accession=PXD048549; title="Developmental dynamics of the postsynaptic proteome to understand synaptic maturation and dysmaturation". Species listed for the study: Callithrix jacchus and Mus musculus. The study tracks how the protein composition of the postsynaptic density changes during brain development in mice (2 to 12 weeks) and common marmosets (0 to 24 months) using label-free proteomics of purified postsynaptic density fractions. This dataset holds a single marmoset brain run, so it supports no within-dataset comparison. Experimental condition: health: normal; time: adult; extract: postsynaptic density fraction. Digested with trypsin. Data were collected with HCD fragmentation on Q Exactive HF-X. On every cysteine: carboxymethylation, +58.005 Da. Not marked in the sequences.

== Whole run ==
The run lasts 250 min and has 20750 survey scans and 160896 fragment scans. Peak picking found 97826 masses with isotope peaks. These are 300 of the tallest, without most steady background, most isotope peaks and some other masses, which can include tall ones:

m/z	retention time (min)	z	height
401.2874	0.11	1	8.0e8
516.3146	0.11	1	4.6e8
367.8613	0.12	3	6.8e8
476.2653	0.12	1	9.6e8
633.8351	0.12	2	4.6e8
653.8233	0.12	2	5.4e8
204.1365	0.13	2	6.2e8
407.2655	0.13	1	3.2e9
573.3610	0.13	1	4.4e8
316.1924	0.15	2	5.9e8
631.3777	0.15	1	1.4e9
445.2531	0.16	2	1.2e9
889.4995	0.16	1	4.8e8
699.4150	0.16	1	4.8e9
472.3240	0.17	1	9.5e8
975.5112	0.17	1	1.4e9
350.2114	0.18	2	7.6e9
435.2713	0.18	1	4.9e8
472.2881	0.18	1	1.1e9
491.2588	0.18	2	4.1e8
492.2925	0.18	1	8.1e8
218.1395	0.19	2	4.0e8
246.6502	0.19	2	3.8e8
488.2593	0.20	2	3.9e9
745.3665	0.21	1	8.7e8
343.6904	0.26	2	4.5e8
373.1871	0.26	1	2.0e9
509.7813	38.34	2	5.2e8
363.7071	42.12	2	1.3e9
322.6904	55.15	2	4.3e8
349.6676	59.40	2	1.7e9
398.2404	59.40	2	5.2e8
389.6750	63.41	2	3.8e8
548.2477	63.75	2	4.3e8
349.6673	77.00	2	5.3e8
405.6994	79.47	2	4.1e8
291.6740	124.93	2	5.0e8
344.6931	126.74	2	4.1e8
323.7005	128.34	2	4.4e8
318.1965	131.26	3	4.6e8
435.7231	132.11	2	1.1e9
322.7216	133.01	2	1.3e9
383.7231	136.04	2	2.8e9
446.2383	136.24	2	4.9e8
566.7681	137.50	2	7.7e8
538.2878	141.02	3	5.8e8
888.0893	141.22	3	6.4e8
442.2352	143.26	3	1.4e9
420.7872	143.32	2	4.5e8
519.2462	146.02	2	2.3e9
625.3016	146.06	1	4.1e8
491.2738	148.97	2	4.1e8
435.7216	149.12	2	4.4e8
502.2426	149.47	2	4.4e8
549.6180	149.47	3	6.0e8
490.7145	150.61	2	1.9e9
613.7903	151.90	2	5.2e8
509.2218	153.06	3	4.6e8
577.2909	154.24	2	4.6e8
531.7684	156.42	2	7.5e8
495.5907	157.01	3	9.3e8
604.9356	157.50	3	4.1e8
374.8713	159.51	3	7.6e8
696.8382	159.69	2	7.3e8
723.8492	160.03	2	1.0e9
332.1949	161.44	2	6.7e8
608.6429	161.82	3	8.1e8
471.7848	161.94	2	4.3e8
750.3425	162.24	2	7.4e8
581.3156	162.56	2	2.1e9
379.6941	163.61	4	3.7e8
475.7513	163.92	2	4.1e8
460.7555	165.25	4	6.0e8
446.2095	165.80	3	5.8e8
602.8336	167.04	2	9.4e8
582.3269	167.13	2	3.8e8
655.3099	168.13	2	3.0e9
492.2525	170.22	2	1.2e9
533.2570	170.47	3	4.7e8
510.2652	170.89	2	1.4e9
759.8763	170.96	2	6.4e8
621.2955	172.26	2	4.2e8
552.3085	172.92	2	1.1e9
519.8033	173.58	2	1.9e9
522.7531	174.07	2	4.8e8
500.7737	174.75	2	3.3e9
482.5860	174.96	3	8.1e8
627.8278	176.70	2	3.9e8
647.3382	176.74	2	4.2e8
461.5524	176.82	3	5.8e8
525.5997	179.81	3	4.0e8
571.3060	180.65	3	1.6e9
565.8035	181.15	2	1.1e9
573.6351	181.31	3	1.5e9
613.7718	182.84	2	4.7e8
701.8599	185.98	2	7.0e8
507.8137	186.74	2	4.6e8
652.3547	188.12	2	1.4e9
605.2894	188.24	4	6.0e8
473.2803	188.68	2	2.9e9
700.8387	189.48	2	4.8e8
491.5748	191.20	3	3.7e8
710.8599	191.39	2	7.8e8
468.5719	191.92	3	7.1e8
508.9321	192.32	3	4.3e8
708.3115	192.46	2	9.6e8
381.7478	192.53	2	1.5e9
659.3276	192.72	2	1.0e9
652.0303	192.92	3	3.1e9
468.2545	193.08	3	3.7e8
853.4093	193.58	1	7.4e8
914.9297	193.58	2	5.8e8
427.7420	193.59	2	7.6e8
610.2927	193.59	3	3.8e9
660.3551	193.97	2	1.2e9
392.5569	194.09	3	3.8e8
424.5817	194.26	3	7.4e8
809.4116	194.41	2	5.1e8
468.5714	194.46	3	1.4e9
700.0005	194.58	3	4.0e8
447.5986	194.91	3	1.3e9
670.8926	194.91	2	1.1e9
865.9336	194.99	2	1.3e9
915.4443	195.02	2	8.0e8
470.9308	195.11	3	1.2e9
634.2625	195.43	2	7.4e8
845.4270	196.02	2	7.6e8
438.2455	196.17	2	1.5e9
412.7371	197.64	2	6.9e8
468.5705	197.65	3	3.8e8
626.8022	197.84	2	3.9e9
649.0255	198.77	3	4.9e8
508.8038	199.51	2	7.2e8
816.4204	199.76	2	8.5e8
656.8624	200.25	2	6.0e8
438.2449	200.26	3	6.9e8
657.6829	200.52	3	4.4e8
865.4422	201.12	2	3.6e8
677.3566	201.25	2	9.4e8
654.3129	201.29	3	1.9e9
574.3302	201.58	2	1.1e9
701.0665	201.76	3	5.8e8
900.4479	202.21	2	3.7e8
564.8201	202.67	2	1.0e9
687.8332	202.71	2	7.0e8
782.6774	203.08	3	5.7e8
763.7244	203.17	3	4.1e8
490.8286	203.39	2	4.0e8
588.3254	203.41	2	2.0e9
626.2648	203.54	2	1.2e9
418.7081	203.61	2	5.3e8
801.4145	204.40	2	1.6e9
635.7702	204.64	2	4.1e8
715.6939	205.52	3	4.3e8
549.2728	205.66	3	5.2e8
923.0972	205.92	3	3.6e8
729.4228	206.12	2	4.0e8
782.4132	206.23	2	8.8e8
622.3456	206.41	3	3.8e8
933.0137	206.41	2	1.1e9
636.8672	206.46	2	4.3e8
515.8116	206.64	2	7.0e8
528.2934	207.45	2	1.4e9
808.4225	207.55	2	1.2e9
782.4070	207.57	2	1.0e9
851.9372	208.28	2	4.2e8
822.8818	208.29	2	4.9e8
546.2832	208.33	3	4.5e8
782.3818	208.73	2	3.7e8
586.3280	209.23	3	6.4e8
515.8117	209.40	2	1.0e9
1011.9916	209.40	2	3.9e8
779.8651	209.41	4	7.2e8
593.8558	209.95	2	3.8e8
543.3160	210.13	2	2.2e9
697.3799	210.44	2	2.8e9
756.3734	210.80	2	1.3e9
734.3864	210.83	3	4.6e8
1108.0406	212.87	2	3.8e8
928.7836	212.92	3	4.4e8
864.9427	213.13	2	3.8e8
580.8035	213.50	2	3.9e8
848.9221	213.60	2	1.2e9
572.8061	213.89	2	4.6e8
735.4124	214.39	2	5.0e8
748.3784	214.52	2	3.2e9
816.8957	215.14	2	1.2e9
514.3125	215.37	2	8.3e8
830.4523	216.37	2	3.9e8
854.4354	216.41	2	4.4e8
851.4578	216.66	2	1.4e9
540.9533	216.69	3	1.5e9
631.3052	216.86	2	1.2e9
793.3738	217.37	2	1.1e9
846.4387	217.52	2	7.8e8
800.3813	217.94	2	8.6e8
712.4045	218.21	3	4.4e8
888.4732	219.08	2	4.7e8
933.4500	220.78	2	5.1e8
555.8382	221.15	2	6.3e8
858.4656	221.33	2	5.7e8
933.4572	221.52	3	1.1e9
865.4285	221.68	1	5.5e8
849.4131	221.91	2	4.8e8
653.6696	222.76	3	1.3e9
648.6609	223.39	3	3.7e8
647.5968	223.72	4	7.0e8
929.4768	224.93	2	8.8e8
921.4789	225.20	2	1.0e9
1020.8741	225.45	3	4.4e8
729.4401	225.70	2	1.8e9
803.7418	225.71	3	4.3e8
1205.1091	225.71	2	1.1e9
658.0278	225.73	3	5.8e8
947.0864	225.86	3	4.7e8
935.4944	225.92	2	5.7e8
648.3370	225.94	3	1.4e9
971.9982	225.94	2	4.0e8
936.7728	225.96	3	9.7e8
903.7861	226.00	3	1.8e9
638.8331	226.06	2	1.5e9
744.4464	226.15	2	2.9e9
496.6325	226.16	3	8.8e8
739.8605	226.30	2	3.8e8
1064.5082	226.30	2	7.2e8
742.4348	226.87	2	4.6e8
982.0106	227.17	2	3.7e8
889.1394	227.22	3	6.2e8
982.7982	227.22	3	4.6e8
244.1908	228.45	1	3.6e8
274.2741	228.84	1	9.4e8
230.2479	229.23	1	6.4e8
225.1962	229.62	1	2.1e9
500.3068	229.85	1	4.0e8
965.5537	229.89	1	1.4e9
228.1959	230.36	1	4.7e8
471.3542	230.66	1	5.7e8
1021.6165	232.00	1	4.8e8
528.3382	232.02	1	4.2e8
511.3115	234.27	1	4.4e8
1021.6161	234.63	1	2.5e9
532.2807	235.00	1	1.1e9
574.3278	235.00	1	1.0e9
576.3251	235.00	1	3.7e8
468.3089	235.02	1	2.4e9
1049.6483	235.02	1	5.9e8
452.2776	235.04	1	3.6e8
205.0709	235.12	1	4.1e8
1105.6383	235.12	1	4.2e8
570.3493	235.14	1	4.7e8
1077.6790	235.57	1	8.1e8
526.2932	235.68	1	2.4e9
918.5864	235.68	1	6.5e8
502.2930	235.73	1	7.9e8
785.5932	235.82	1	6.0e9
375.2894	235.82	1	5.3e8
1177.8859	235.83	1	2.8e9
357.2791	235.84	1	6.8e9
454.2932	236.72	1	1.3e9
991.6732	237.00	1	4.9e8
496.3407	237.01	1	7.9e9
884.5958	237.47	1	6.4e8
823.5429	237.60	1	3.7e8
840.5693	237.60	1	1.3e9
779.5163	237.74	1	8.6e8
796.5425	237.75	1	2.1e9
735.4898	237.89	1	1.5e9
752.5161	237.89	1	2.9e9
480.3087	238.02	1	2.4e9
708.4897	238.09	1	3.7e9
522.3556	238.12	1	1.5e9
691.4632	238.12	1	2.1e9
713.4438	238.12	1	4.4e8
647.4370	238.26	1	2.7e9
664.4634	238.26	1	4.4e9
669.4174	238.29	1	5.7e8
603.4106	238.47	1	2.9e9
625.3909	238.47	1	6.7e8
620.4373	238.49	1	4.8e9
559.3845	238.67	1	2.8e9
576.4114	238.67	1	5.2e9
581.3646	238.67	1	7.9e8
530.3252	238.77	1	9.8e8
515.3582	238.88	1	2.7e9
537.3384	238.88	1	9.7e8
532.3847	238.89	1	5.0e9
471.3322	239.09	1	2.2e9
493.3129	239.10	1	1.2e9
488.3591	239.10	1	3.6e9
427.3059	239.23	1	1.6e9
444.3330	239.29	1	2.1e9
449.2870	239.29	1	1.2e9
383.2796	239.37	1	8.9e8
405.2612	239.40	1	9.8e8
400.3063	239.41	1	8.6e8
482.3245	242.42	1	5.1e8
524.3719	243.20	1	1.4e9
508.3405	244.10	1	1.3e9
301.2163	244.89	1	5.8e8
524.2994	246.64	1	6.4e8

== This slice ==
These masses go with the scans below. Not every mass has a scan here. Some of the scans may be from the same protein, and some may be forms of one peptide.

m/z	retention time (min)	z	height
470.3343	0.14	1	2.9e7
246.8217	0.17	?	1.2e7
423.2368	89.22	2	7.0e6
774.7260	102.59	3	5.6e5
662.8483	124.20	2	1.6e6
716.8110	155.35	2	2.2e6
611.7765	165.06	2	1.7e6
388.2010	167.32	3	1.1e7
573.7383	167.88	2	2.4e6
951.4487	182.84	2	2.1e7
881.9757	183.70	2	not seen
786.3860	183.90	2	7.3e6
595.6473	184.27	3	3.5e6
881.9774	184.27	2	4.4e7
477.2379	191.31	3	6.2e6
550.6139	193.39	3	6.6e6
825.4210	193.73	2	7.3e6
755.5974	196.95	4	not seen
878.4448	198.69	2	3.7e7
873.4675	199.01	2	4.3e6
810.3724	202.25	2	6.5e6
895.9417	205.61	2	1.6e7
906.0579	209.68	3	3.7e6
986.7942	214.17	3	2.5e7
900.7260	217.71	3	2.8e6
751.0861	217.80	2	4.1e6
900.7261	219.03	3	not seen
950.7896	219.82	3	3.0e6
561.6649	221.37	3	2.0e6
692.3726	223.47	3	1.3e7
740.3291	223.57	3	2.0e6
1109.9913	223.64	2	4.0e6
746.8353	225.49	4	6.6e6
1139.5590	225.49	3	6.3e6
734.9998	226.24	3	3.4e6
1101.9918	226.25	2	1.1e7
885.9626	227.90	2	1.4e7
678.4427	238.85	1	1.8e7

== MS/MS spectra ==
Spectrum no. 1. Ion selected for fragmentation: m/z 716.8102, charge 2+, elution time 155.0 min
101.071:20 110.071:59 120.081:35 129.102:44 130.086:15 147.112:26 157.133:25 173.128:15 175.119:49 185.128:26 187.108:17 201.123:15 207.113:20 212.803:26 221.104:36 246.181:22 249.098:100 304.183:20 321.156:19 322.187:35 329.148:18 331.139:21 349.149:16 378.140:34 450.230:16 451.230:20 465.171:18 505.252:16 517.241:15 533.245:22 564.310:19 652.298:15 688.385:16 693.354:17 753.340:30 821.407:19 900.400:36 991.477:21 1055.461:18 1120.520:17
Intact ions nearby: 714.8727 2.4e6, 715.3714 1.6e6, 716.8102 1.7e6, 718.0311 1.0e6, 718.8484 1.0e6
Candidate sequences:
* [Gln->pyro-Glu]-QHESM[Oxidation]QELEFR (prob. 0.99)
From: non-specific serine/threonine protein kinase (TAOK1, U3F9K5)
Assignments:
- y1, 175.119
- y2, 322.187
- y3, 451.230
- y4, 564.310
- y5, 693.354
- y6, 821.407
- b2, 249.098
- b3, 378.140
- b4, 465.171
- y8-CH4SO, 991.477
- y9-CH4SO, 1120.520
- y10-H2O++, 652.298
- a2, 221.104
- imm(Q), 101.071
- imm(H), 110.071
- imm(F), 120.081

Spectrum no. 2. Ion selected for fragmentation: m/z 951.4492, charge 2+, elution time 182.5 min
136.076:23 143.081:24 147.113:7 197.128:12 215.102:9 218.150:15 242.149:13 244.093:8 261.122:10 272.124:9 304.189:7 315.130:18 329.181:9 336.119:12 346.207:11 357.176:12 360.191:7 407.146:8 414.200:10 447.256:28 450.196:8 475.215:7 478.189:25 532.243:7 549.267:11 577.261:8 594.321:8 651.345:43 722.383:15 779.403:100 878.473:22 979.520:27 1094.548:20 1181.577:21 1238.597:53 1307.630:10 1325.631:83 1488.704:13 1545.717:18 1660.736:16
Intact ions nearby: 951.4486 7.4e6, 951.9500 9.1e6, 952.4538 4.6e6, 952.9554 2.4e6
Candidate sequences: unidentified

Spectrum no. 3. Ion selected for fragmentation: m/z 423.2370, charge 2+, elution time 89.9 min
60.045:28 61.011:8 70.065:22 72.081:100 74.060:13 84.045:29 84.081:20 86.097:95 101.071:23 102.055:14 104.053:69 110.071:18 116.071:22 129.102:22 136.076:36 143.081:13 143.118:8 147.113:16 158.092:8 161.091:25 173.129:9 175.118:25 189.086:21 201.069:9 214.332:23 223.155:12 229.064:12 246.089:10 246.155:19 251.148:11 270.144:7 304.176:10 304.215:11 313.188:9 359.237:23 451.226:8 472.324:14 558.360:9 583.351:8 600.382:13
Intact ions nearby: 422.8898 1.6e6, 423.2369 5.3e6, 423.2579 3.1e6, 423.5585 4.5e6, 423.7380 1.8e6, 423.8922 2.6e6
Candidate sequences:
* MNQLLAR (prob. 0.99)
From: Synapsin-2 (SYN2, F6Z6F3)
Assignments:
- y1, 175.118
- y2, 246.155
- y3, 359.237
- y4, 472.324
- y5, 600.382
- b2, 246.089
- y1-NH3, 158.092
- y5-NH3, 583.351
- b2-NH3, 229.064
- imm(Q-NH3), 84.045
- imm(L/I), 86.097
- imm(Q), 101.071
- imm(M), 104.053

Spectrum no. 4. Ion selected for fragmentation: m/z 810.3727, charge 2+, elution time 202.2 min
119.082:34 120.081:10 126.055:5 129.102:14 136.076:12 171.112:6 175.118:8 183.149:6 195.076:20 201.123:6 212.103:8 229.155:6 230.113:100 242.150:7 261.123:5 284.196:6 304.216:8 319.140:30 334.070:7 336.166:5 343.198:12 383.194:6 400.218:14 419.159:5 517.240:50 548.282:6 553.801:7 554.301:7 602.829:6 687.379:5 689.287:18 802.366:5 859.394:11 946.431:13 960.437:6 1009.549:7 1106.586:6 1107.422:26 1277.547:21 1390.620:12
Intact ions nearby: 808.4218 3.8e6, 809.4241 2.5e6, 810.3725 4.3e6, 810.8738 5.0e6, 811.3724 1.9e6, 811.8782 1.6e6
Candidate sequences:
* TQLGICSGIGDPTHY (prob. 0.99)
From: Sodium/potassium-transporting ATPase subunit beta (ATP1B2, U3BNL0)
Assignments:
- y2, 319.140
- y4, 517.240
- y6, 689.287
- y7, 802.366
- y8, 859.394
- y9, 946.431
- y12, 1277.547
- y13, 1390.620
- b2, 230.113
- b3, 343.198
- b4, 400.218
- b2-H2O, 212.103
- b4-NH3, 383.194
- int(LG), 171.112
- int(QL), 242.150
- int(LGI), 284.196
- int(PTH), 336.166
- int(GICS), 419.159
- imm(Y), 136.076

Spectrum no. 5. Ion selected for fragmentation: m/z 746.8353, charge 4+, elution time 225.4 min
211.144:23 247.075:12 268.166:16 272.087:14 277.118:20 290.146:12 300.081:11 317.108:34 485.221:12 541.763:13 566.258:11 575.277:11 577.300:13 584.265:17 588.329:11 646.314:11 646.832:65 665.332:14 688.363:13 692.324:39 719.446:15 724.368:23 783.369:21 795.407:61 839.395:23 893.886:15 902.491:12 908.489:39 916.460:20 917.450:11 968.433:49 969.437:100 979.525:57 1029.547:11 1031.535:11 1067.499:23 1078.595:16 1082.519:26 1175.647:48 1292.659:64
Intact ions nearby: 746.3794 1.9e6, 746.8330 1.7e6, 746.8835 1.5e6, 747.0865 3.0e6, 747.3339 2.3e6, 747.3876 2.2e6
Candidate sequences:
* DGKDYIFEVMDCSMPLIGEHQVEDR (prob. 0.90)
From: Synapsin-2 (SYN2, F6Z6F3)
Assignments:
- y2, 290.146
- y5, 646.314
- y6, 783.369
- y8, 969.437
- y8++, 485.221
- y9, 1082.519
- y9++, 541.763
- y11, 1292.659
- y11++, 646.832
- y15++, 893.886
- b6, 692.324
- b7, 839.395
- b8, 968.433
- b9, 1067.499
- int(PL), 211.144
- int(MD), 247.075
- int(FE), 277.118

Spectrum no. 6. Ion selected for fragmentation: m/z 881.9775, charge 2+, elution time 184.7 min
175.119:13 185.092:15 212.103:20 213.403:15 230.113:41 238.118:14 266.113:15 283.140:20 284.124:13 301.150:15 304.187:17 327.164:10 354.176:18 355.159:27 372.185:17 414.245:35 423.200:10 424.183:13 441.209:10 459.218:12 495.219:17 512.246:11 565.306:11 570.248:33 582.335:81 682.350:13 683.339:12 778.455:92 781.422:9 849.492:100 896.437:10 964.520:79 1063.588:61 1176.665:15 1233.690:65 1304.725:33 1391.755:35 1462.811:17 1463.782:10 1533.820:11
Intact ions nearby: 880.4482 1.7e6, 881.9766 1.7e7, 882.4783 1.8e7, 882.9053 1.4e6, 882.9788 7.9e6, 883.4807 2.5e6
Candidate sequences:
* QTAASAGLVDAPVPAPAAR (prob. 0.99)
From: Synapsin-2 (SYN2, F6Z6F3)
Assignments:
- y1, 175.119
- y4, 414.245
- y6, 582.335
- y8, 778.455
- y9, 849.492
- y10, 964.520
- y11, 1063.588
- y12, 1176.665
- y13, 1233.690
- y14, 1304.725
- y15, 1391.755
- y16, 1462.811
- y17, 1533.820
- b2, 230.113
- b3, 301.150
- b4, 372.185
- b5, 459.218
- y6-NH3, 565.306
- b2-H2O, 212.103
- b3-H2O, 283.140
- b3-NH3, 284.124
- b4-H2O, 354.176
- b4-NH3, 355.159
- b5-H2O, 441.209
- b6-H2O, 512.246
- b7-NH3, 570.248
- b8-H2O, 682.350
- b8-NH3, 683.339
- b9-H2O, 781.422
- b10-H2O, 896.437

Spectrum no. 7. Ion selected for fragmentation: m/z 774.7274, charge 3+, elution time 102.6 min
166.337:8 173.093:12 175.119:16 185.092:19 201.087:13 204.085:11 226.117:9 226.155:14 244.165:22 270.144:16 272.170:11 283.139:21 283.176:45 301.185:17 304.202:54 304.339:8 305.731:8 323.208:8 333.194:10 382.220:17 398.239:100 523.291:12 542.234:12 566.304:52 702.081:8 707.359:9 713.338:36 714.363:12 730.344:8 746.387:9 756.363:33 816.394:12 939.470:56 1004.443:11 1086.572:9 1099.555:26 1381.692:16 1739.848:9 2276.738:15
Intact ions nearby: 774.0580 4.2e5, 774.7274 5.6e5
Candidate sequences:
* SPPQRPPPQGGPGQPQGMQPPGK at M+2 (prob. 0.90)
From: Synapsin-2 (SYN2, F6Z6F3)
Assignments:
- y3, 301.185
- y4, 398.239
- y7, 714.363
- y9, 939.470
- b2, 185.092
- b5, 566.304
- b11, 1099.555
- b14, 1381.692
- y3-H2O, 283.176
- int(PQG), 283.139
- int(PQR), 382.220
- int(PQGMQ), 542.234

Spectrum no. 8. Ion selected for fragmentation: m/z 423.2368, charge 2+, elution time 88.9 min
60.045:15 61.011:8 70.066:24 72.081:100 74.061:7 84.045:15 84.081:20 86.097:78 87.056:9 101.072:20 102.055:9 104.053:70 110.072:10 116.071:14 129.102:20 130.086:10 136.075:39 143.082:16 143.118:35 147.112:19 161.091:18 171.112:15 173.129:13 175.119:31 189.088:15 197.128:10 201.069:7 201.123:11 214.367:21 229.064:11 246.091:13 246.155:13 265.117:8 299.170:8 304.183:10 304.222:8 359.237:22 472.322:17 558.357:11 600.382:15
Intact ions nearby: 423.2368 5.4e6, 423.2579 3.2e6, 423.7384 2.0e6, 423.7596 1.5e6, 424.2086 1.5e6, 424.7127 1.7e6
Same precursor as scan 3. Recurring here: scan 3's b2, y1, y2, y3, y4 and y5.
Candidate sequences:
* MNQLLAR (prob. 0.99)
From: Synapsin-2 (SYN2, F6Z6F3)
Assignments:
- y1, 175.119
- y2, 246.155
- y3, 359.237
- y4, 472.322
- y5, 600.382
- b2, 246.091
- b2-NH3, 229.064
- imm(Q-NH3), 84.045
- imm(L/I), 86.097
- imm(N), 87.056
- imm(Q), 101.072
- imm(M), 104.053

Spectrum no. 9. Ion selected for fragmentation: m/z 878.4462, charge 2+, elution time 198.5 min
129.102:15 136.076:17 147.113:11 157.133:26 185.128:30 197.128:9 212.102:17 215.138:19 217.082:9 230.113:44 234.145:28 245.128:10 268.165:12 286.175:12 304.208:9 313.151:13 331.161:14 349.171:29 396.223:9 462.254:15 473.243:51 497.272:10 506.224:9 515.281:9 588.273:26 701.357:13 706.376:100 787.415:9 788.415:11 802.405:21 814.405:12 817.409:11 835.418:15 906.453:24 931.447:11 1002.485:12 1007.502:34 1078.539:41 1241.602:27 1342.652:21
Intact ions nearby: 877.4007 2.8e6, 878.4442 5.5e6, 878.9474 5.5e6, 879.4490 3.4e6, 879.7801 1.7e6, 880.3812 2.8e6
Candidate sequences:
* ALTQTYATAEPFIDSK (prob. 0.99)
From: Synapsin-2 (SYN2, F6Z6F3)
Assignments:
- y1, 147.113
- y2, 234.145
- y3, 349.171
- y4, 462.254
- y6, 706.376
- y7, 835.418
- y8, 906.453
- y9, 1007.502
- y10, 1078.539
- y11, 1241.602
- y12, 1342.652
- b2, 185.128
- b3, 286.175
- b5, 515.281
- y1-H2O, 129.102
- y3-H2O, 331.161
- y7-H2O, 817.409
- b3-H2O, 268.165
- b4-H2O, 396.223
- b5-H2O, 497.272
- a2, 157.133
- int(LT-H2O), 197.128
- int(TQ-H2O), 212.102
- int(LT), 215.138
- int(TQ), 230.113
- int(PF), 245.128
- imm(Y), 136.076

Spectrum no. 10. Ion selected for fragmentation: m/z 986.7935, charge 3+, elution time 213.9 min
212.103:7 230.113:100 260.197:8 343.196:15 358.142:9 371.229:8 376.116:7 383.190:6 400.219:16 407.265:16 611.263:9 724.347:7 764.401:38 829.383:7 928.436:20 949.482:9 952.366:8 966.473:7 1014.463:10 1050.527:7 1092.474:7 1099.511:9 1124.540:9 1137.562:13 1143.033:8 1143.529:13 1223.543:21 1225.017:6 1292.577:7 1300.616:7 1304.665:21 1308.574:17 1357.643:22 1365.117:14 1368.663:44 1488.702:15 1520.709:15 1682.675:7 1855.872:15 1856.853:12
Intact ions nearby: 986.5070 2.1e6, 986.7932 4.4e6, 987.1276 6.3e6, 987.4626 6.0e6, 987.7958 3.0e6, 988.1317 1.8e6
Compared with scan 4, the neutral mass is about 1338.63 Da heavier. Recurring here: scan 4's b2, b3 and b4. Shifted by that mass: that scan's y4 to 1855.872 (y16 here).
Candidate sequences:
* TQLGICSGIGDPTHYGYSTGQPCVFIK (prob. 0.99)
From: Sodium/potassium-transporting ATPase subunit beta (ATP1B2, U3BNL0)
Assignments:
- y2, 260.197
- y3, 407.265
- y6, 764.401
- y8, 949.482
- y9, 1050.527
- y10, 1137.562
- y11, 1300.616
- y12, 1357.643
- y13, 1520.709
- y14++, 829.383
- y16, 1855.872
- y16++, 928.436
- y18++, 1014.463
- y20++, 1099.511
- y21++, 1143.033
- y22++, 1223.543
- y25++, 1365.117
- b2, 230.113
- b3, 343.196
- b4, 400.219
- b2-H2O, 212.103
- b4-NH3, 383.190
- int(PCV), 358.142
- y21++ 13C, 1143.529

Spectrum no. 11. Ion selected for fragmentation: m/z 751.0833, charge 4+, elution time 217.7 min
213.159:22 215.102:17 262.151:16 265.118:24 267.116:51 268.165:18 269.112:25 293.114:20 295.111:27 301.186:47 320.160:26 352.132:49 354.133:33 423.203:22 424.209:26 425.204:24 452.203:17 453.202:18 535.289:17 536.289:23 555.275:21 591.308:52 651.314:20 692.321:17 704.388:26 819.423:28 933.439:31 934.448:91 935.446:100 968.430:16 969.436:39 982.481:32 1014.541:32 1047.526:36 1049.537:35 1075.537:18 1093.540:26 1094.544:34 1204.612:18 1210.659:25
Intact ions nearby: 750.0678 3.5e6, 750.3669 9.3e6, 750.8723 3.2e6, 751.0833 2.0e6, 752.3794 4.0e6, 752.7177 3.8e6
Candidate sequences:
* DGKDYIFEVMDCSM[Oxidation]PLIGEHQVEDR at M+1 (prob. 0.25)
* DGKDYIFEVM[Oxidation]DCSMPLIGEHQVEDR at M+1 (prob. 0.20)
* other (prob. 0.55)
From: Synapsin-2 (SYN2, F6Z6F3), if the peptide is right
Assignments for the first candidate:
- y8, 969.436
- b6, 692.321
- b8, 968.430

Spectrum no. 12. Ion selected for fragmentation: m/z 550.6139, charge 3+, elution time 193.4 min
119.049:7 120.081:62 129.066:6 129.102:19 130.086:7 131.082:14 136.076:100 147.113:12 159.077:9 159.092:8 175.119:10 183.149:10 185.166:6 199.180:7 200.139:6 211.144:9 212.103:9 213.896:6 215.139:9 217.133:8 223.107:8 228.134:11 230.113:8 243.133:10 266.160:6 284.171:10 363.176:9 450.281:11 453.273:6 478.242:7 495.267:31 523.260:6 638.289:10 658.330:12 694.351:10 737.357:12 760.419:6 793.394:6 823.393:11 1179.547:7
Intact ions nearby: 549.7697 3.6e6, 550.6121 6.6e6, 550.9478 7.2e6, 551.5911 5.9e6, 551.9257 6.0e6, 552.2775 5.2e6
Candidate sequences:
* FPLIEQTYYPNHK (prob. 0.90)
From: Synapsin-2 (SYN2, F6Z6F3)
Assignments:
- y1, 147.113
- y2, 284.171
- y4, 495.267
- y5, 658.330
- y9, 1179.547
- y1-H2O, 129.102
- y1-NH3, 130.086
- y2-H2O, 266.160
- y4-NH3, 478.242
- y11-H2O++, 694.351
- a2, 217.133
- int(PL-CO), 183.149
- int(PL), 211.144
- int(PN), 212.103
- int(IE-CO), 215.139
- int(QT), 230.113
- int(IE), 243.133
- int(PLIE), 453.273
- imm(F), 120.081
- imm(Y), 136.076

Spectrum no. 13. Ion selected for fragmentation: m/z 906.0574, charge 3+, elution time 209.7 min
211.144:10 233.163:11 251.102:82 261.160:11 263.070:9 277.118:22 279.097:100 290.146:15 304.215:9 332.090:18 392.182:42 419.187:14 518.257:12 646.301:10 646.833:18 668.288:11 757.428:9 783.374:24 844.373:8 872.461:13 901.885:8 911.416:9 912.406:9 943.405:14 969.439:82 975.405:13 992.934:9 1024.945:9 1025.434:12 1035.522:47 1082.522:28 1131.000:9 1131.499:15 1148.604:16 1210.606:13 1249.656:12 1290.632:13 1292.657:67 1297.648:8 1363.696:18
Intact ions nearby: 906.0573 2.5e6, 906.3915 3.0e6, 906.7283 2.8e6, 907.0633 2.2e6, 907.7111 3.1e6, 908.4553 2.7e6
Compared with scan 5, the neutral mass is about 268.16 Da lighter. The peaks in common include that scan's y2, y6, y8, y9, y11 and y11++.
Candidate sequences:
* DYIFEVM[Oxidation]DCSM[Oxidation]PLIGEHQVEDR (prob. 0.99)
From: Synapsin-2 (SYN2, F6Z6F3)
Assignments:
- y2, 290.146
- y3, 419.187
- y4, 518.257
- y6, 783.374
- y8, 969.439
- y9, 1082.522
- y11, 1292.657
- y11++, 646.833
- y14++, 844.373
- y15++, 901.885
- y16++, 975.405
- y17++, 1024.945
- b2, 279.097
- b3, 392.182
- b5, 668.288
- y16-CH4SO++, 943.405
- y17-CH4SO++, 992.934
- a2, 251.102
- int(PL), 211.144
- int(IF-CO), 233.163
- int(IF), 261.160
- int(M[Oxidation]D), 263.070
- int(FE), 277.118

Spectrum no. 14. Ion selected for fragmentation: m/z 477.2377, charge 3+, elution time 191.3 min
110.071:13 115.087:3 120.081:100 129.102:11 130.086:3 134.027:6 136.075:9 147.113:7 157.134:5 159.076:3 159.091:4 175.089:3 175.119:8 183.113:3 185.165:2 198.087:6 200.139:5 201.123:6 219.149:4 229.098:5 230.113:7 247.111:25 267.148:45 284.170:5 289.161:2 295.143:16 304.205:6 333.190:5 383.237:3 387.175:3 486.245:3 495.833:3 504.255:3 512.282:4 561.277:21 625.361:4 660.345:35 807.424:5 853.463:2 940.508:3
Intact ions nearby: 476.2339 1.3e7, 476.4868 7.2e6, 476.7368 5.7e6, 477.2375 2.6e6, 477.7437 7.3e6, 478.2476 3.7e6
Candidate sequences:
* CLGSASDLLEVHK (prob. 0.99)
From: non-specific serine/threonine protein kinase (TAOK1, U3F9K5) (or a close relative)
Assignments:
- y1, 147.113
- y2, 284.170
- y3, 383.237
- y4, 512.282
- y5, 625.361
- y7, 853.463
- y8, 940.508
- y1-H2O, 129.102
- y1-NH3, 130.086
- y2-NH3, 267.148
- a1, 134.027
- a2, 247.111
- imm(H), 110.071

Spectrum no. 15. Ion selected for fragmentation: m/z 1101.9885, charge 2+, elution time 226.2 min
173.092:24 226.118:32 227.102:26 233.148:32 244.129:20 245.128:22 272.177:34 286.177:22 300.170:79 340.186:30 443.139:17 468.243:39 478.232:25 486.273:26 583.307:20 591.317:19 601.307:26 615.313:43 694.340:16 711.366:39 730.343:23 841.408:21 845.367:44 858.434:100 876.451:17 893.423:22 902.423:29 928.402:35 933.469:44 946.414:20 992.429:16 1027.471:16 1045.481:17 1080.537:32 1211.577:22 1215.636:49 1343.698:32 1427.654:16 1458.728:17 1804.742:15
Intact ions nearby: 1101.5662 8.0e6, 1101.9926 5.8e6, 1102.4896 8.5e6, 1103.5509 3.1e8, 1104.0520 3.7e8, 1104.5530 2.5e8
Candidate sequences:
* LWVDTCSEMFGGLDICAVK (prob. 0.99)
From: Synapsin-2 (SYN2, F6Z6F3)
Assignments:
- y4, 478.232
- y5, 591.317
- y8, 876.451
- y9, 933.469
- y10, 1080.537
- y11, 1211.577
- y13, 1427.654
- y15++, 845.367
- y16, 1804.742
- b2, 300.170
- b5, 615.313
- y8-H2O, 858.434
- a2, 272.177

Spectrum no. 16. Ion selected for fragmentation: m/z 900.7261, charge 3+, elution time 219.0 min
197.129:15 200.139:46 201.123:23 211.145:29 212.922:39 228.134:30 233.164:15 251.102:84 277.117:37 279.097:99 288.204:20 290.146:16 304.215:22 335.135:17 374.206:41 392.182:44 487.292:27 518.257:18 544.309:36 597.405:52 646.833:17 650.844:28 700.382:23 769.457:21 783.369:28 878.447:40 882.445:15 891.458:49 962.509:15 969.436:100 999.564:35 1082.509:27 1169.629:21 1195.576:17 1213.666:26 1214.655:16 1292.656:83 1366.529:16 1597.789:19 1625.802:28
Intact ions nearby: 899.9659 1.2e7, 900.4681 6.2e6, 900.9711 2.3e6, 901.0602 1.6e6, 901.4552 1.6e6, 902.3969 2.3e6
Against scan 13, this peptide measures about 15.99 Da lighter. Shared peaks include that scan's b3, y2, y4, y6, y8, y9, y11 and y11++.
Candidate sequences:
* DYIFEVM[Oxidation]DCSMPLIGEHQVEDR (prob. 0.60)
* DYIFEVMDCSM[Oxidation]PLIGEHQVEDR (prob. 0.30)
From: Synapsin-2 (SYN2, F6Z6F3)
Assignments for the first candidate:
- y2, 290.146
- y4, 518.257
- y6, 783.369
- y8, 969.436
- y9, 1082.509
- y11, 1292.656
- y11++, 646.833
- b2, 279.097
- b3, 392.182
- a2, 251.102

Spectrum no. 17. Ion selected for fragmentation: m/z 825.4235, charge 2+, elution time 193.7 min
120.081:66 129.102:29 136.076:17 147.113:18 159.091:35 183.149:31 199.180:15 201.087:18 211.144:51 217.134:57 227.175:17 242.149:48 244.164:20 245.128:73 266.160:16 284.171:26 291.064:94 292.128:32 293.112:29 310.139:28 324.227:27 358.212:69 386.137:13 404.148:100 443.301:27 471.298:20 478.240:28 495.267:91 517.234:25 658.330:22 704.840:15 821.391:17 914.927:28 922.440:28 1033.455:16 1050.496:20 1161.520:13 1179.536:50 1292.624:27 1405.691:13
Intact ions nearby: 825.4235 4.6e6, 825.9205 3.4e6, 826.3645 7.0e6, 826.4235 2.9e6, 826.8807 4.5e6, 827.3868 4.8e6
Same neutral mass as scan 12, at another charge and at about the same time. The peaks in common include scan 12's y1, y2, y4, y5 and y9.
Candidate sequences:
* FPLIEQTYYPNHK (prob. 0.99)
From: Synapsin-2 (SYN2, F6Z6F3)
Assignments:
- y1, 147.113
- y2, 284.171
- y4, 495.267
- y5, 658.330
- y6, 821.391
- y7, 922.440
- y8, 1050.496
- y9, 1179.536
- y10, 1292.624
- b2, 245.128
- b3, 358.212
- b4, 471.298
- y1-H2O, 129.102
- y2-H2O, 266.160
- y4-NH3, 478.240
- y9-H2O, 1161.520
- a2, 217.134
- a4, 443.301
- int(PL-CO), 183.149
- int(LI-CO), 199.180
- int(PL), 211.144
- int(LI), 227.175
- int(PLI), 324.227
- imm(F), 120.081
- imm(Y), 136.076

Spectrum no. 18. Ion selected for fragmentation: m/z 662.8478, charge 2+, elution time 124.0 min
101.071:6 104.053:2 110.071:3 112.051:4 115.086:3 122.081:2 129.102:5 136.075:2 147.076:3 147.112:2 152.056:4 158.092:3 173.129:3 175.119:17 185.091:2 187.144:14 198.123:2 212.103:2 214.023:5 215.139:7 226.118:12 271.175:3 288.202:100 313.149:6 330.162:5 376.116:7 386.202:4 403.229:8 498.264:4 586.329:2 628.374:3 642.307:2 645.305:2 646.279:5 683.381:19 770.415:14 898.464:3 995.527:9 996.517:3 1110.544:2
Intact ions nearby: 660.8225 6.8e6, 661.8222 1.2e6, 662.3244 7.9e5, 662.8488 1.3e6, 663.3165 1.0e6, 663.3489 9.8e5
Candidate sequences:
* TLDPQSPPQVSR (prob. 0.99)
From: non-specific serine/threonine protein kinase (TAOK1, U3F9K5)
Assignments:
- y1, 175.119
- y5, 586.329
- y6, 683.381
- y7, 770.415
- y8, 898.464
- y9, 995.527
- y9++, 498.264
- y10, 1110.544
- b2, 215.139
- b3, 330.162
- b6, 642.307
- y1-NH3, 158.092
- a2, 187.144
- int(PQS), 313.149
- imm(Q), 101.071

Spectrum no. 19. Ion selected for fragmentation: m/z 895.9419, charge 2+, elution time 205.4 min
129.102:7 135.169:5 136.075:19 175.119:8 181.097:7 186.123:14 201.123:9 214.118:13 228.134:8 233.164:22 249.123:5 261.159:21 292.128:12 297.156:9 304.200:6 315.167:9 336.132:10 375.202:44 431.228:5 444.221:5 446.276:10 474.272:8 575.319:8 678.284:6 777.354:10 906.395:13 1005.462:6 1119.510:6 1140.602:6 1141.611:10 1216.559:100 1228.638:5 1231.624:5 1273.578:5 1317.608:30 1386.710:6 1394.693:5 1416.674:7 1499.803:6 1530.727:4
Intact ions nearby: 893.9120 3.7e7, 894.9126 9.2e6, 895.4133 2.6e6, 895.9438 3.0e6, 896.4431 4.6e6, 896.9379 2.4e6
Candidate sequences:
* FLNVTPNVEVNVECR (prob. 0.99)
From: Sodium/potassium-transporting ATPase subunit beta (ATP1B2, U3BNL0)
Assignments:
- y1, 175.119
- y2, 336.132
- y5, 678.284
- y6, 777.354
- y7, 906.395
- y8, 1005.462
- y9, 1119.510
- y10, 1216.559
- y11, 1317.608
- y12, 1416.674
- y13, 1530.727
- b2, 261.159
- b3, 375.202
- b4, 474.272
- b5, 575.319
- a2, 233.164
- a4, 446.276
- int(NV-CO), 186.123
- int(VT), 201.123
- int(NV), 214.118
- int(LN), 228.134
- int(NVT-H2O), 297.156
- int(NVT), 315.167

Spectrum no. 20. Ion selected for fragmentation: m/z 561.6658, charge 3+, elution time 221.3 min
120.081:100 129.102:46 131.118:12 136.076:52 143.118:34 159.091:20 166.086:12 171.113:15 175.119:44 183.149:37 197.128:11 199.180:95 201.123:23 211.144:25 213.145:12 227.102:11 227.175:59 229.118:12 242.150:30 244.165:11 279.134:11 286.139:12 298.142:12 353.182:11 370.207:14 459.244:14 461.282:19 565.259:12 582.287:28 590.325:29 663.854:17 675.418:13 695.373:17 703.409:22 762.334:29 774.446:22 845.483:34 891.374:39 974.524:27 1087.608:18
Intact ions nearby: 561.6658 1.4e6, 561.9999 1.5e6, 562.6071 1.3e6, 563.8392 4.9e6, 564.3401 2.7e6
Candidate sequences:
* LLLQQLEAALETGKR (prob. 0.99)
From: N-alpha-acetyltransferase 25, NatB auxiliary subunit (NAA25, F7IPZ6)
Assignments:
- y1, 175.119
- y4, 461.282
- y5, 590.325
- y6, 703.409
- y7, 774.446
- y8, 845.483
- y9, 974.524
- y10, 1087.608
- b2, 227.175
- y12-NH3++, 663.854
- a2, 199.180
- int(LQQ), 370.207

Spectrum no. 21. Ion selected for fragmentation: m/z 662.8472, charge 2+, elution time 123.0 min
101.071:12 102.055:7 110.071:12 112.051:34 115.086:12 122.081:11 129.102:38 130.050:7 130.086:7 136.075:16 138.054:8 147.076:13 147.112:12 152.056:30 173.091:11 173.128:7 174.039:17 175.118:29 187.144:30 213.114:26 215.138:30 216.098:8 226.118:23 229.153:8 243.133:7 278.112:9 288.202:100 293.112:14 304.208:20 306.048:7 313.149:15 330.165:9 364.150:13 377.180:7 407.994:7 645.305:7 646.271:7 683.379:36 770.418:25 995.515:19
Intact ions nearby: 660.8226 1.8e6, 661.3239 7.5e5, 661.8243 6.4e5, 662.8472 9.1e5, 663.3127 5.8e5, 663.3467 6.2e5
Same precursor as scan 18. Shared peaks include scan 18's b2, b3, y1, y6, y7 and y9.
Candidate sequences:
* TLDPQSPPQVSR (prob. 0.90)
From: non-specific serine/threonine protein kinase (TAOK1, U3F9K5)
Assignments:
- y1, 175.118
- y6, 683.379
- y7, 770.418
- y9, 995.515
- b2, 215.138
- b3, 330.165
- a2, 187.144
- int(PQS), 313.149
- imm(Q), 101.071

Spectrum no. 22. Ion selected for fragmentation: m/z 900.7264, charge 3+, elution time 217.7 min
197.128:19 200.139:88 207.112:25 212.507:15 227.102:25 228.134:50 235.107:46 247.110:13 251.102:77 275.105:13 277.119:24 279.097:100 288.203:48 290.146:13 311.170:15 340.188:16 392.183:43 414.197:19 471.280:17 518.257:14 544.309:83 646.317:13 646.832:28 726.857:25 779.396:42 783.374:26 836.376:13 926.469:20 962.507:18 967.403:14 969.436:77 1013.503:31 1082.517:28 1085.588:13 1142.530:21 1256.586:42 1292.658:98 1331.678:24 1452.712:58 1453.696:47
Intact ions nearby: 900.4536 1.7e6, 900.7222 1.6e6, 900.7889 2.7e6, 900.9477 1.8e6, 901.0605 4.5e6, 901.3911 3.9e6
Compared with scan 13, the neutral mass is about 15.99 Da lighter. Recurring here: that scan's b3, y2, y4, y6, y8, y9, y11 and y11++. Shifted by that mass, divided by the ion's charge: that scan's y14++ to 836.376, y16++ to 967.403.
Candidate sequences:
* DYIFEVM[Oxidation]DCSMPLIGEHQVEDR (prob. 0.95)
From: Synapsin-2 (SYN2, F6Z6F3)
Assignments:
- y2, 290.146
- y4, 518.257
- y5, 646.317
- y6, 783.374
- y8, 969.436
- y9, 1082.517
- y11, 1292.658
- y11++, 646.832
- y14++, 836.376
- y16++, 967.403
- b2, 279.097
- b3, 392.183
- a2, 251.102

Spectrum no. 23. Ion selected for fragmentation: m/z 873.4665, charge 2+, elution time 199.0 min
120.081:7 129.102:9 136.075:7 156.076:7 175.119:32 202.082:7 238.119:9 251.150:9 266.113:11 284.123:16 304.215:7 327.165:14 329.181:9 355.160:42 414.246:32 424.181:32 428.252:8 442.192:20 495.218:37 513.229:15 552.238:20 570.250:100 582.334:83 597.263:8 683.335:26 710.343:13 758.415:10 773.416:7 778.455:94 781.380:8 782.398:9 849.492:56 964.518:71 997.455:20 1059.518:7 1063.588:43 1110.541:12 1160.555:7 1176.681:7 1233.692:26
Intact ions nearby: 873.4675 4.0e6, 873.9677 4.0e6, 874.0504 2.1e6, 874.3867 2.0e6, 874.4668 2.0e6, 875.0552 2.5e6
Compared with scan 6, the neutral mass is about 17.02 Da lighter. Shared peaks include scan 6's y4, y6, y8, y9, y10, y11, y12 and y13. Shifted by that mass: scan 6's b3 to 284.123, b4 to 355.160, b5 to 442.192.
Candidate sequences:
* [Gln->pyro-Glu]-QTAASAGLVDAPVPAPAAR (prob. 0.99)
From: Synapsin-2 (SYN2, F6Z6F3)
Assignments:
- y1, 175.119
- y4, 414.246
- y6, 582.334
- y8, 778.455
- y9, 849.492
- y10, 964.518
- y11, 1063.588
- y12, 1176.681
- y13, 1233.692
- b3, 284.123
- b4, 355.160
- b5, 442.192
- b6, 513.229
- b7, 570.250
- b8, 683.335
- b9, 782.398
- y17-H2O++, 758.415
- b3-H2O, 266.113
- b5-H2O, 424.181
- b6-H2O, 495.218
- b7-H2O, 552.238
- a4, 327.165
- int(SAGL), 329.181
Looks chimeric with: HLGDSSLATDLPSAKDDFEEDNNE, charge 3, m/z 873.72; its peaks: b2 251.150, b6 597.263, b7 710.343, b8 781.380, b10 997.455, b11 1110.541

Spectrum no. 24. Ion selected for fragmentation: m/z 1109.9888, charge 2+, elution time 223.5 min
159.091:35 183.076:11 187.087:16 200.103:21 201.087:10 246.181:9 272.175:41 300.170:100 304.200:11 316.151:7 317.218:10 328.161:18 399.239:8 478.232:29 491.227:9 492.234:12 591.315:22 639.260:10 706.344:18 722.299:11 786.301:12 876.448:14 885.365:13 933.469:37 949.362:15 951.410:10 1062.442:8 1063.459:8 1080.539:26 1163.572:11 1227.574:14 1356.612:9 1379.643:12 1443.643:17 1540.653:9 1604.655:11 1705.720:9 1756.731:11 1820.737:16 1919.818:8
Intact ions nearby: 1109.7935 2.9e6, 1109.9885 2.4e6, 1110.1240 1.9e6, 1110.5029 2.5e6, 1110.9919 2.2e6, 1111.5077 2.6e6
Against scan 15, this peptide measures about 16.00 Da heavier. Recurring here: that scan's b2, y4, y5, y8, y9 and y10. Shifted by that mass: that scan's y11 to 1227.574, y13 to 1443.643, y16 to 1820.737.
Candidate sequences:
* LWVDTCSEM[Oxidation]FGGLDICAVK (prob. 0.99)
From: Synapsin-2 (SYN2, F6Z6F3)
Assignments:
- y2, 246.181
- y3, 317.218
- y4, 478.232
- y5, 591.315
- y6, 706.344
- y8, 876.448
- y9, 933.469
- y10, 1080.539
- y11, 1227.574
- y12, 1356.612
- y13, 1443.643
- y14, 1604.655
- y15, 1705.720
- y16, 1820.737
- y17, 1919.818
- b2, 300.170
- b3, 399.239
- y11-CH4SO, 1163.572
- y13-CH4SO, 1379.643
- y16-CH4SO, 1756.731
- a2, 272.175
- int(VDT), 316.151
- imm(W), 159.091

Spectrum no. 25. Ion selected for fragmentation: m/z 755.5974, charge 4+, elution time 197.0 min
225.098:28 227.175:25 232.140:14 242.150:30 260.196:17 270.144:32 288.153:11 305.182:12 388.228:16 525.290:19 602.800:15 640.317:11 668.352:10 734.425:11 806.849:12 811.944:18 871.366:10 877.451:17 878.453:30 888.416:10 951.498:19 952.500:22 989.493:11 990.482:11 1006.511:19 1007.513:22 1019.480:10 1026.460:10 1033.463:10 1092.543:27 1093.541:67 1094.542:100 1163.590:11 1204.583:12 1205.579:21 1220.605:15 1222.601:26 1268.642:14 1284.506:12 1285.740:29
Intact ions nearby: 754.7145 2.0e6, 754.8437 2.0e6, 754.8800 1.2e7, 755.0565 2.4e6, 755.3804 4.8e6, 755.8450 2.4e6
Candidate sequences:
* LLFQEAHN[Deamidated]GPAVEAQEEEEEQDHGVGR (prob. 0.85)
* other (prob. 0.15)
From: non-specific serine/threonine protein kinase (TAOK1, U3F9K5)
Assignments:
- y2, 232.140
- y4, 388.228
- y5, 525.290
- y6, 640.317
- y9, 1026.460
- y14++, 806.849
- y15++, 871.366
- y19++, 1033.463
- b2, 227.175

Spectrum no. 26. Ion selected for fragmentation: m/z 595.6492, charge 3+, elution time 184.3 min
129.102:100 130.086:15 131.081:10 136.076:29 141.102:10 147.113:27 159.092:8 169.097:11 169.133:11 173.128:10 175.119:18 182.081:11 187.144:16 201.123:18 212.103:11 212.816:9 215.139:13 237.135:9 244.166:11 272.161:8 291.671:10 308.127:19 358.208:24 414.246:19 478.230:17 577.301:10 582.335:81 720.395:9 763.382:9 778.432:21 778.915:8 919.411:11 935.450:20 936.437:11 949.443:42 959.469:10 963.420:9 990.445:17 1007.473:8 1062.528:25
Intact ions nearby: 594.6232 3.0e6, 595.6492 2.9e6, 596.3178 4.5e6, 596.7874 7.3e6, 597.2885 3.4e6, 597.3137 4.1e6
Candidate sequences:
* QTAASAGLVDAPVPAPAAR plus a sodium ion in place of a proton (+21.982 Da), site not determined (prob. 0.40)
* other (prob. 0.60)
From: Synapsin-2 (SYN2, F6Z6F3), if the peptide is right
Assignments:
- y1, 175.119
- y4, 414.246
- y6, 582.335
- y6++, 291.671
- b10, 936.437
- b11, 1007.473
- b2-H2O, 212.103
- b10-NH3, 919.411
- b11-NH3, 990.445

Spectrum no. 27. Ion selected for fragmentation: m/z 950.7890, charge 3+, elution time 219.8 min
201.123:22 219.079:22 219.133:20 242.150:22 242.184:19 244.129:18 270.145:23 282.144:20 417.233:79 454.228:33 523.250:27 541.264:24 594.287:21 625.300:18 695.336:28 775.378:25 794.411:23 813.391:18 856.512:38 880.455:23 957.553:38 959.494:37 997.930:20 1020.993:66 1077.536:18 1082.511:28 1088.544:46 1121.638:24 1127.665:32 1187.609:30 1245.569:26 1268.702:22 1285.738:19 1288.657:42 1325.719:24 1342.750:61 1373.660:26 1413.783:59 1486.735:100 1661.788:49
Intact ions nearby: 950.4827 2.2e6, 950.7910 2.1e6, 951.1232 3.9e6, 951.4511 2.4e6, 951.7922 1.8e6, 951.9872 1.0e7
Candidate sequences:
* SSILLDVKPWDDETDMAKLEECVR (prob. 0.60)
* other (prob. 0.40)
From: Elongation factor 1-beta (EEF1B2, F7GY27), if the peptide is right
Assignments:
- y16++, 997.930
- b8, 856.512
- y23-NH3++, 1373.660
- b3-H2O, 270.145
- b10-H2O, 1121.638

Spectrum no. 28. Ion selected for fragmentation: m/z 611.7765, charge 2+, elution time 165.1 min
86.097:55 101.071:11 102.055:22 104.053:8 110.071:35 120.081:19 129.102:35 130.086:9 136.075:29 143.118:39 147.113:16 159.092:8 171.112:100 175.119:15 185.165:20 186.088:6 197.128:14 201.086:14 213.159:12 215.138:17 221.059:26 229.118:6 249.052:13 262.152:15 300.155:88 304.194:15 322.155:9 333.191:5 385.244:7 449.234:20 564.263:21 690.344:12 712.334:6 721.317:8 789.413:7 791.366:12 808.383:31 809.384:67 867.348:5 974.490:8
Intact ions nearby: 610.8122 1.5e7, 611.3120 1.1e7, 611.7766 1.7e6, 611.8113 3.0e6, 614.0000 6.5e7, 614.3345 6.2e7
Candidate sequences:
* SCGQVVEEWK (prob. 0.90)
From: Sodium/potassium-transporting ATPase subunit beta (ATP1B2, U3BNL0)
Assignments:
- y1, 147.113
- y2, 333.191
- y5, 690.344
- y6, 789.413
- y8, 974.490
- b2, 249.052
- y1-H2O, 129.102
- y1-NH3, 130.086
- a2, 221.059
- imm(Q), 101.071
- imm(E), 102.055
- imm(W), 159.092

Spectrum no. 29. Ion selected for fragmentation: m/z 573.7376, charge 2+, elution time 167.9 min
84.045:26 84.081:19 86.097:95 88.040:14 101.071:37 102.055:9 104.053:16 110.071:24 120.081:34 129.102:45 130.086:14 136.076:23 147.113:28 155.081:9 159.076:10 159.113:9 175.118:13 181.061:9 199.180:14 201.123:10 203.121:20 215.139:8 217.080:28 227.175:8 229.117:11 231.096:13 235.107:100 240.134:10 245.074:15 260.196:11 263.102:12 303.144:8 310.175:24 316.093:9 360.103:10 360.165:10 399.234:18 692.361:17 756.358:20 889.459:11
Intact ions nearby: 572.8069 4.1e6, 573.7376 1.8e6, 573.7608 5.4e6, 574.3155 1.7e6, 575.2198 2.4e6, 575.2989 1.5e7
Candidate sequences:
* DEDAENLGHF (prob. 0.45)
* other (prob. 0.55)
From: Sodium/potassium-transporting ATPase subunit beta (ATP1B2, U3BNL0), if the peptide is right
Assignments:
- y2, 303.144
- y3, 360.165
- b2, 245.074
- b3, 360.103
- a1, 88.040
- a2, 217.080
- imm(E-H2O), 84.045
- imm(L/I), 86.097
- imm(E), 102.055
- imm(H), 110.071
- imm(F), 120.081

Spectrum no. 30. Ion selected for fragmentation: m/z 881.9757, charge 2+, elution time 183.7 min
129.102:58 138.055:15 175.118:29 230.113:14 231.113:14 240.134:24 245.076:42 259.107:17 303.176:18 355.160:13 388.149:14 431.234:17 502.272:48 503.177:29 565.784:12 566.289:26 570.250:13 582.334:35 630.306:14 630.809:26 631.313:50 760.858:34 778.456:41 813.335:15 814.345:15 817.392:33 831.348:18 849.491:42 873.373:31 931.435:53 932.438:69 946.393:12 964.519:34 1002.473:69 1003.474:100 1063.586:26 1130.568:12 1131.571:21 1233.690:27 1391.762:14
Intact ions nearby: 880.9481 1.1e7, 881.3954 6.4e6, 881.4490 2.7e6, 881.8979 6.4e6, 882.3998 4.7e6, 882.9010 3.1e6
The same precursor as scan 6. Recurring here: scan 6's y1, y6, y8, y9, y10, y11, y13 and y15.
Candidate sequences:
* QTAASAGLVDAPVPAPAAR (prob. 0.99)
From: Synapsin-2 (SYN2, F6Z6F3)
Assignments:
- y1, 175.118
- y6, 582.334
- y8, 778.456
- y9, 849.491
- y10, 964.519
- y11, 1063.586
- y13, 1233.690
- y15, 1391.762
- b2, 230.113
- b4-NH3, 355.160
- b7-NH3, 570.250
- int(APA), 240.134

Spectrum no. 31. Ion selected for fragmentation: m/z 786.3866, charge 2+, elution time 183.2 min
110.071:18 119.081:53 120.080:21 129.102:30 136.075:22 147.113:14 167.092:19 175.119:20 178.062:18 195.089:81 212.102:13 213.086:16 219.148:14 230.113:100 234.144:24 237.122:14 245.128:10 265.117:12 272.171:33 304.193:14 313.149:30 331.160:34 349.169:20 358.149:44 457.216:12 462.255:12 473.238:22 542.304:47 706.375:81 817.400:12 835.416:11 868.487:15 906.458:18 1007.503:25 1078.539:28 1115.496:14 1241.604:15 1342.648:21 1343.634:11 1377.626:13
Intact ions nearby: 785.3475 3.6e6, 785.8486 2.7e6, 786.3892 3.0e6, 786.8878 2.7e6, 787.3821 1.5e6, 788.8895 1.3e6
Relative to scan 9, this peptide measures about 184.12 Da lighter. Shared peaks include that scan's y4, y6, y7, y8, y9, y10, y11 and y12. Shifted by that mass: that scan's b5 to 331.160 (b3 here).
Candidate sequences:
* TQTYATAEPFIDSK (prob. 0.99)
From: Synapsin-2 (SYN2, F6Z6F3)
Assignments:
- y1, 147.113
- y2, 234.144
- y3, 349.169
- y4, 462.255
- y6, 706.375
- y7, 835.416
- y8, 906.458
- y9, 1007.503
- y10, 1078.539
- y11, 1241.604
- y12, 1342.648
- b2, 230.113
- b3, 331.160
- y1-H2O, 129.102
- y7-H2O, 817.400
- b2-H2O, 212.102
- b2-NH3, 213.086
- b3-H2O, 313.149
- int(TY-CO), 237.122
- int(PF), 245.128
- int(TY), 265.117
- int(PFID), 473.238
- imm(F), 120.080
- imm(Y), 136.075

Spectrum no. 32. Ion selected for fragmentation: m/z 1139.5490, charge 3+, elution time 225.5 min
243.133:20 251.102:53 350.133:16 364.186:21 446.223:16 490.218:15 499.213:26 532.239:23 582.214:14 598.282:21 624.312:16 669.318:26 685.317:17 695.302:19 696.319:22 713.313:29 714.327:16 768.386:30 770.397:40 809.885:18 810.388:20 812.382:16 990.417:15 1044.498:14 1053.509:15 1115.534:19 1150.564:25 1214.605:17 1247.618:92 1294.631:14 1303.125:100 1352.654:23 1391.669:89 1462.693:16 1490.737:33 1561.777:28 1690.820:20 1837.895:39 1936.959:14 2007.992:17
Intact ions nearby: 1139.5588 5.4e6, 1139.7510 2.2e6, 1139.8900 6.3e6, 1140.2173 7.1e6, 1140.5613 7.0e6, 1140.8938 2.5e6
Candidate sequences:
* SYIEGYVPSQADVAVFEAVSGPPPADLCHALR (prob. 0.99)
From: Elongation factor 1-beta (EEF1B2, F7GY27)
Assignments:
- y6, 770.397
- y9, 1053.509
- y10, 1150.564
- y11, 1247.618
- y11++, 624.312
- y13, 1391.669
- y14, 1490.737
- y15, 1561.777
- y16, 1690.820
- y17, 1837.895
- y18, 1936.959
- y19, 2007.992
- b2, 251.102
- b3, 364.186
- b6, 713.313
- b7, 812.382
- y25-NH3++, 1294.631
- b5-H2O, 532.239
- b6-H2O, 695.302
- a6, 685.317
- int(IE), 243.133
- int(EGY), 350.133
- int(PSQAD), 499.213
- int(PSQADV), 598.282

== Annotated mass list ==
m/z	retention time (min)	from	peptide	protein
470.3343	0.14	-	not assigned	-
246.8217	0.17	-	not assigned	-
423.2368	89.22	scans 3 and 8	MNQLLAR	SYN2
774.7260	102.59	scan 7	SPPQRPPPQGGPGQPQGMQPPGK at M+2	SYN2
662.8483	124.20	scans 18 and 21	TLDPQSPPQVSR	TAOK1
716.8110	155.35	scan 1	[Gln->pyro-Glu]-QHESM[Oxidation]QELEFR	TAOK1
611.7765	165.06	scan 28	SCGQVVEEWK	ATP1B2
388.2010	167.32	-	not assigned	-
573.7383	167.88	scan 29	DEDAENLGHF (only a guess)	ATP1B2, if the peptide is right
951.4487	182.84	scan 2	not assigned	-
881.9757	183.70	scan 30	QTAASAGLVDAPVPAPAAR	SYN2
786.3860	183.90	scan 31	TQTYATAEPFIDSK	SYN2
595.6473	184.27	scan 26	QTAASAGLVDAPVPAPAAR + a sodium ion in place of a proton (+21.982 Da) (site open) (only a guess)	SYN2, if the peptide is right
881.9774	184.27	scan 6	QTAASAGLVDAPVPAPAAR	SYN2
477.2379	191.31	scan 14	CLGSASDLLEVHK	TAOK1 (or a close relative)
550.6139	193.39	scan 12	FPLIEQTYYPNHK	SYN2
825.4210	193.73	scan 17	FPLIEQTYYPNHK	SYN2
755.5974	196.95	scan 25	LLFQEAHN[Deamidated]GPAVEAQEEEEEQDHGVGR	TAOK1
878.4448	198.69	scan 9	ALTQTYATAEPFIDSK	SYN2
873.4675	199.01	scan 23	[Gln->pyro-Glu]-QTAASAGLVDAPVPAPAAR	SYN2
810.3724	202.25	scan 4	TQLGICSGIGDPTHY	ATP1B2
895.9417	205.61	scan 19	FLNVTPNVEVNVECR	ATP1B2
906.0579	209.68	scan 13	DYIFEVM[Oxidation]DCSM[Oxidation]PLIGEHQVEDR	SYN2
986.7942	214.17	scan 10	TQLGICSGIGDPTHYGYSTGQPCVFIK	ATP1B2
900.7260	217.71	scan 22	DYIFEVM[Oxidation]DCSMPLIGEHQVEDR	SYN2
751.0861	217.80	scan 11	DGKDYIFEVMDCSM[Oxidation]PLIGEHQVEDR at M+1 (only a guess)	SYN2, if the peptide is right
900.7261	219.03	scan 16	DYIFEVM[Oxidation]DCSMPLIGEHQVEDR (site uncertain)	SYN2
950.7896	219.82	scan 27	SSILLDVKPWDDETDMAKLEECVR (uncertain)	EEF1B2, if the peptide is right
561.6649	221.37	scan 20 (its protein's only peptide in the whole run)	LLLQQLEAALETGKR	NAA25 (rests on one peptide)
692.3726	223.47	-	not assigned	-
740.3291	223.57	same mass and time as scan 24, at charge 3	LWVDTCSEM[Oxidation]FGGLDICAVK	SYN2
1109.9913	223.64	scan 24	LWVDTCSEM[Oxidation]FGGLDICAVK	SYN2
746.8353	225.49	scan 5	DGKDYIFEVMDCSMPLIGEHQVEDR	SYN2
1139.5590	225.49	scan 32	SYIEGYVPSQADVAVFEAVSGPPPADLCHALR	EEF1B2
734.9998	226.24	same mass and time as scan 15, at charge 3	LWVDTCSEMFGGLDICAVK	SYN2
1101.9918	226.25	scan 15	LWVDTCSEMFGGLDICAVK	SYN2
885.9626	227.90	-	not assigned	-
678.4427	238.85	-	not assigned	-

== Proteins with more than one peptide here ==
- Scans 1, 14, 18, 21 and 25: 4 peptides of non-specific serine/threonine protein kinase (TAOK1, U3F9K5). These scans cover residues 108-120, 315-341, 416-427 and 655-665 of its 1001 residues. 1 of the peptides could also come from a close relative.
- Scans 3, 5, 6, 7, 8, 9, 12, 13, 15, 16, 17, 22, 23, 24, 30 and 31: 9 peptides of Synapsin-2 (SYN2, F6Z6F3). These scans cover residues 96-114, 247-259, 299-314, 358-376, 382-406, 417-423 and 451-473 of its 585 residues. Scans 11 and 26 may belong here too.
- Scans 4, 10, 19 and 28: 4 peptides of Sodium/potassium-transporting ATPase subunit beta (ATP1B2, U3BNL0). These scans cover residues 9-18, 155-181 and 248-262 of its 290 residues. Scan 29 may belong here too.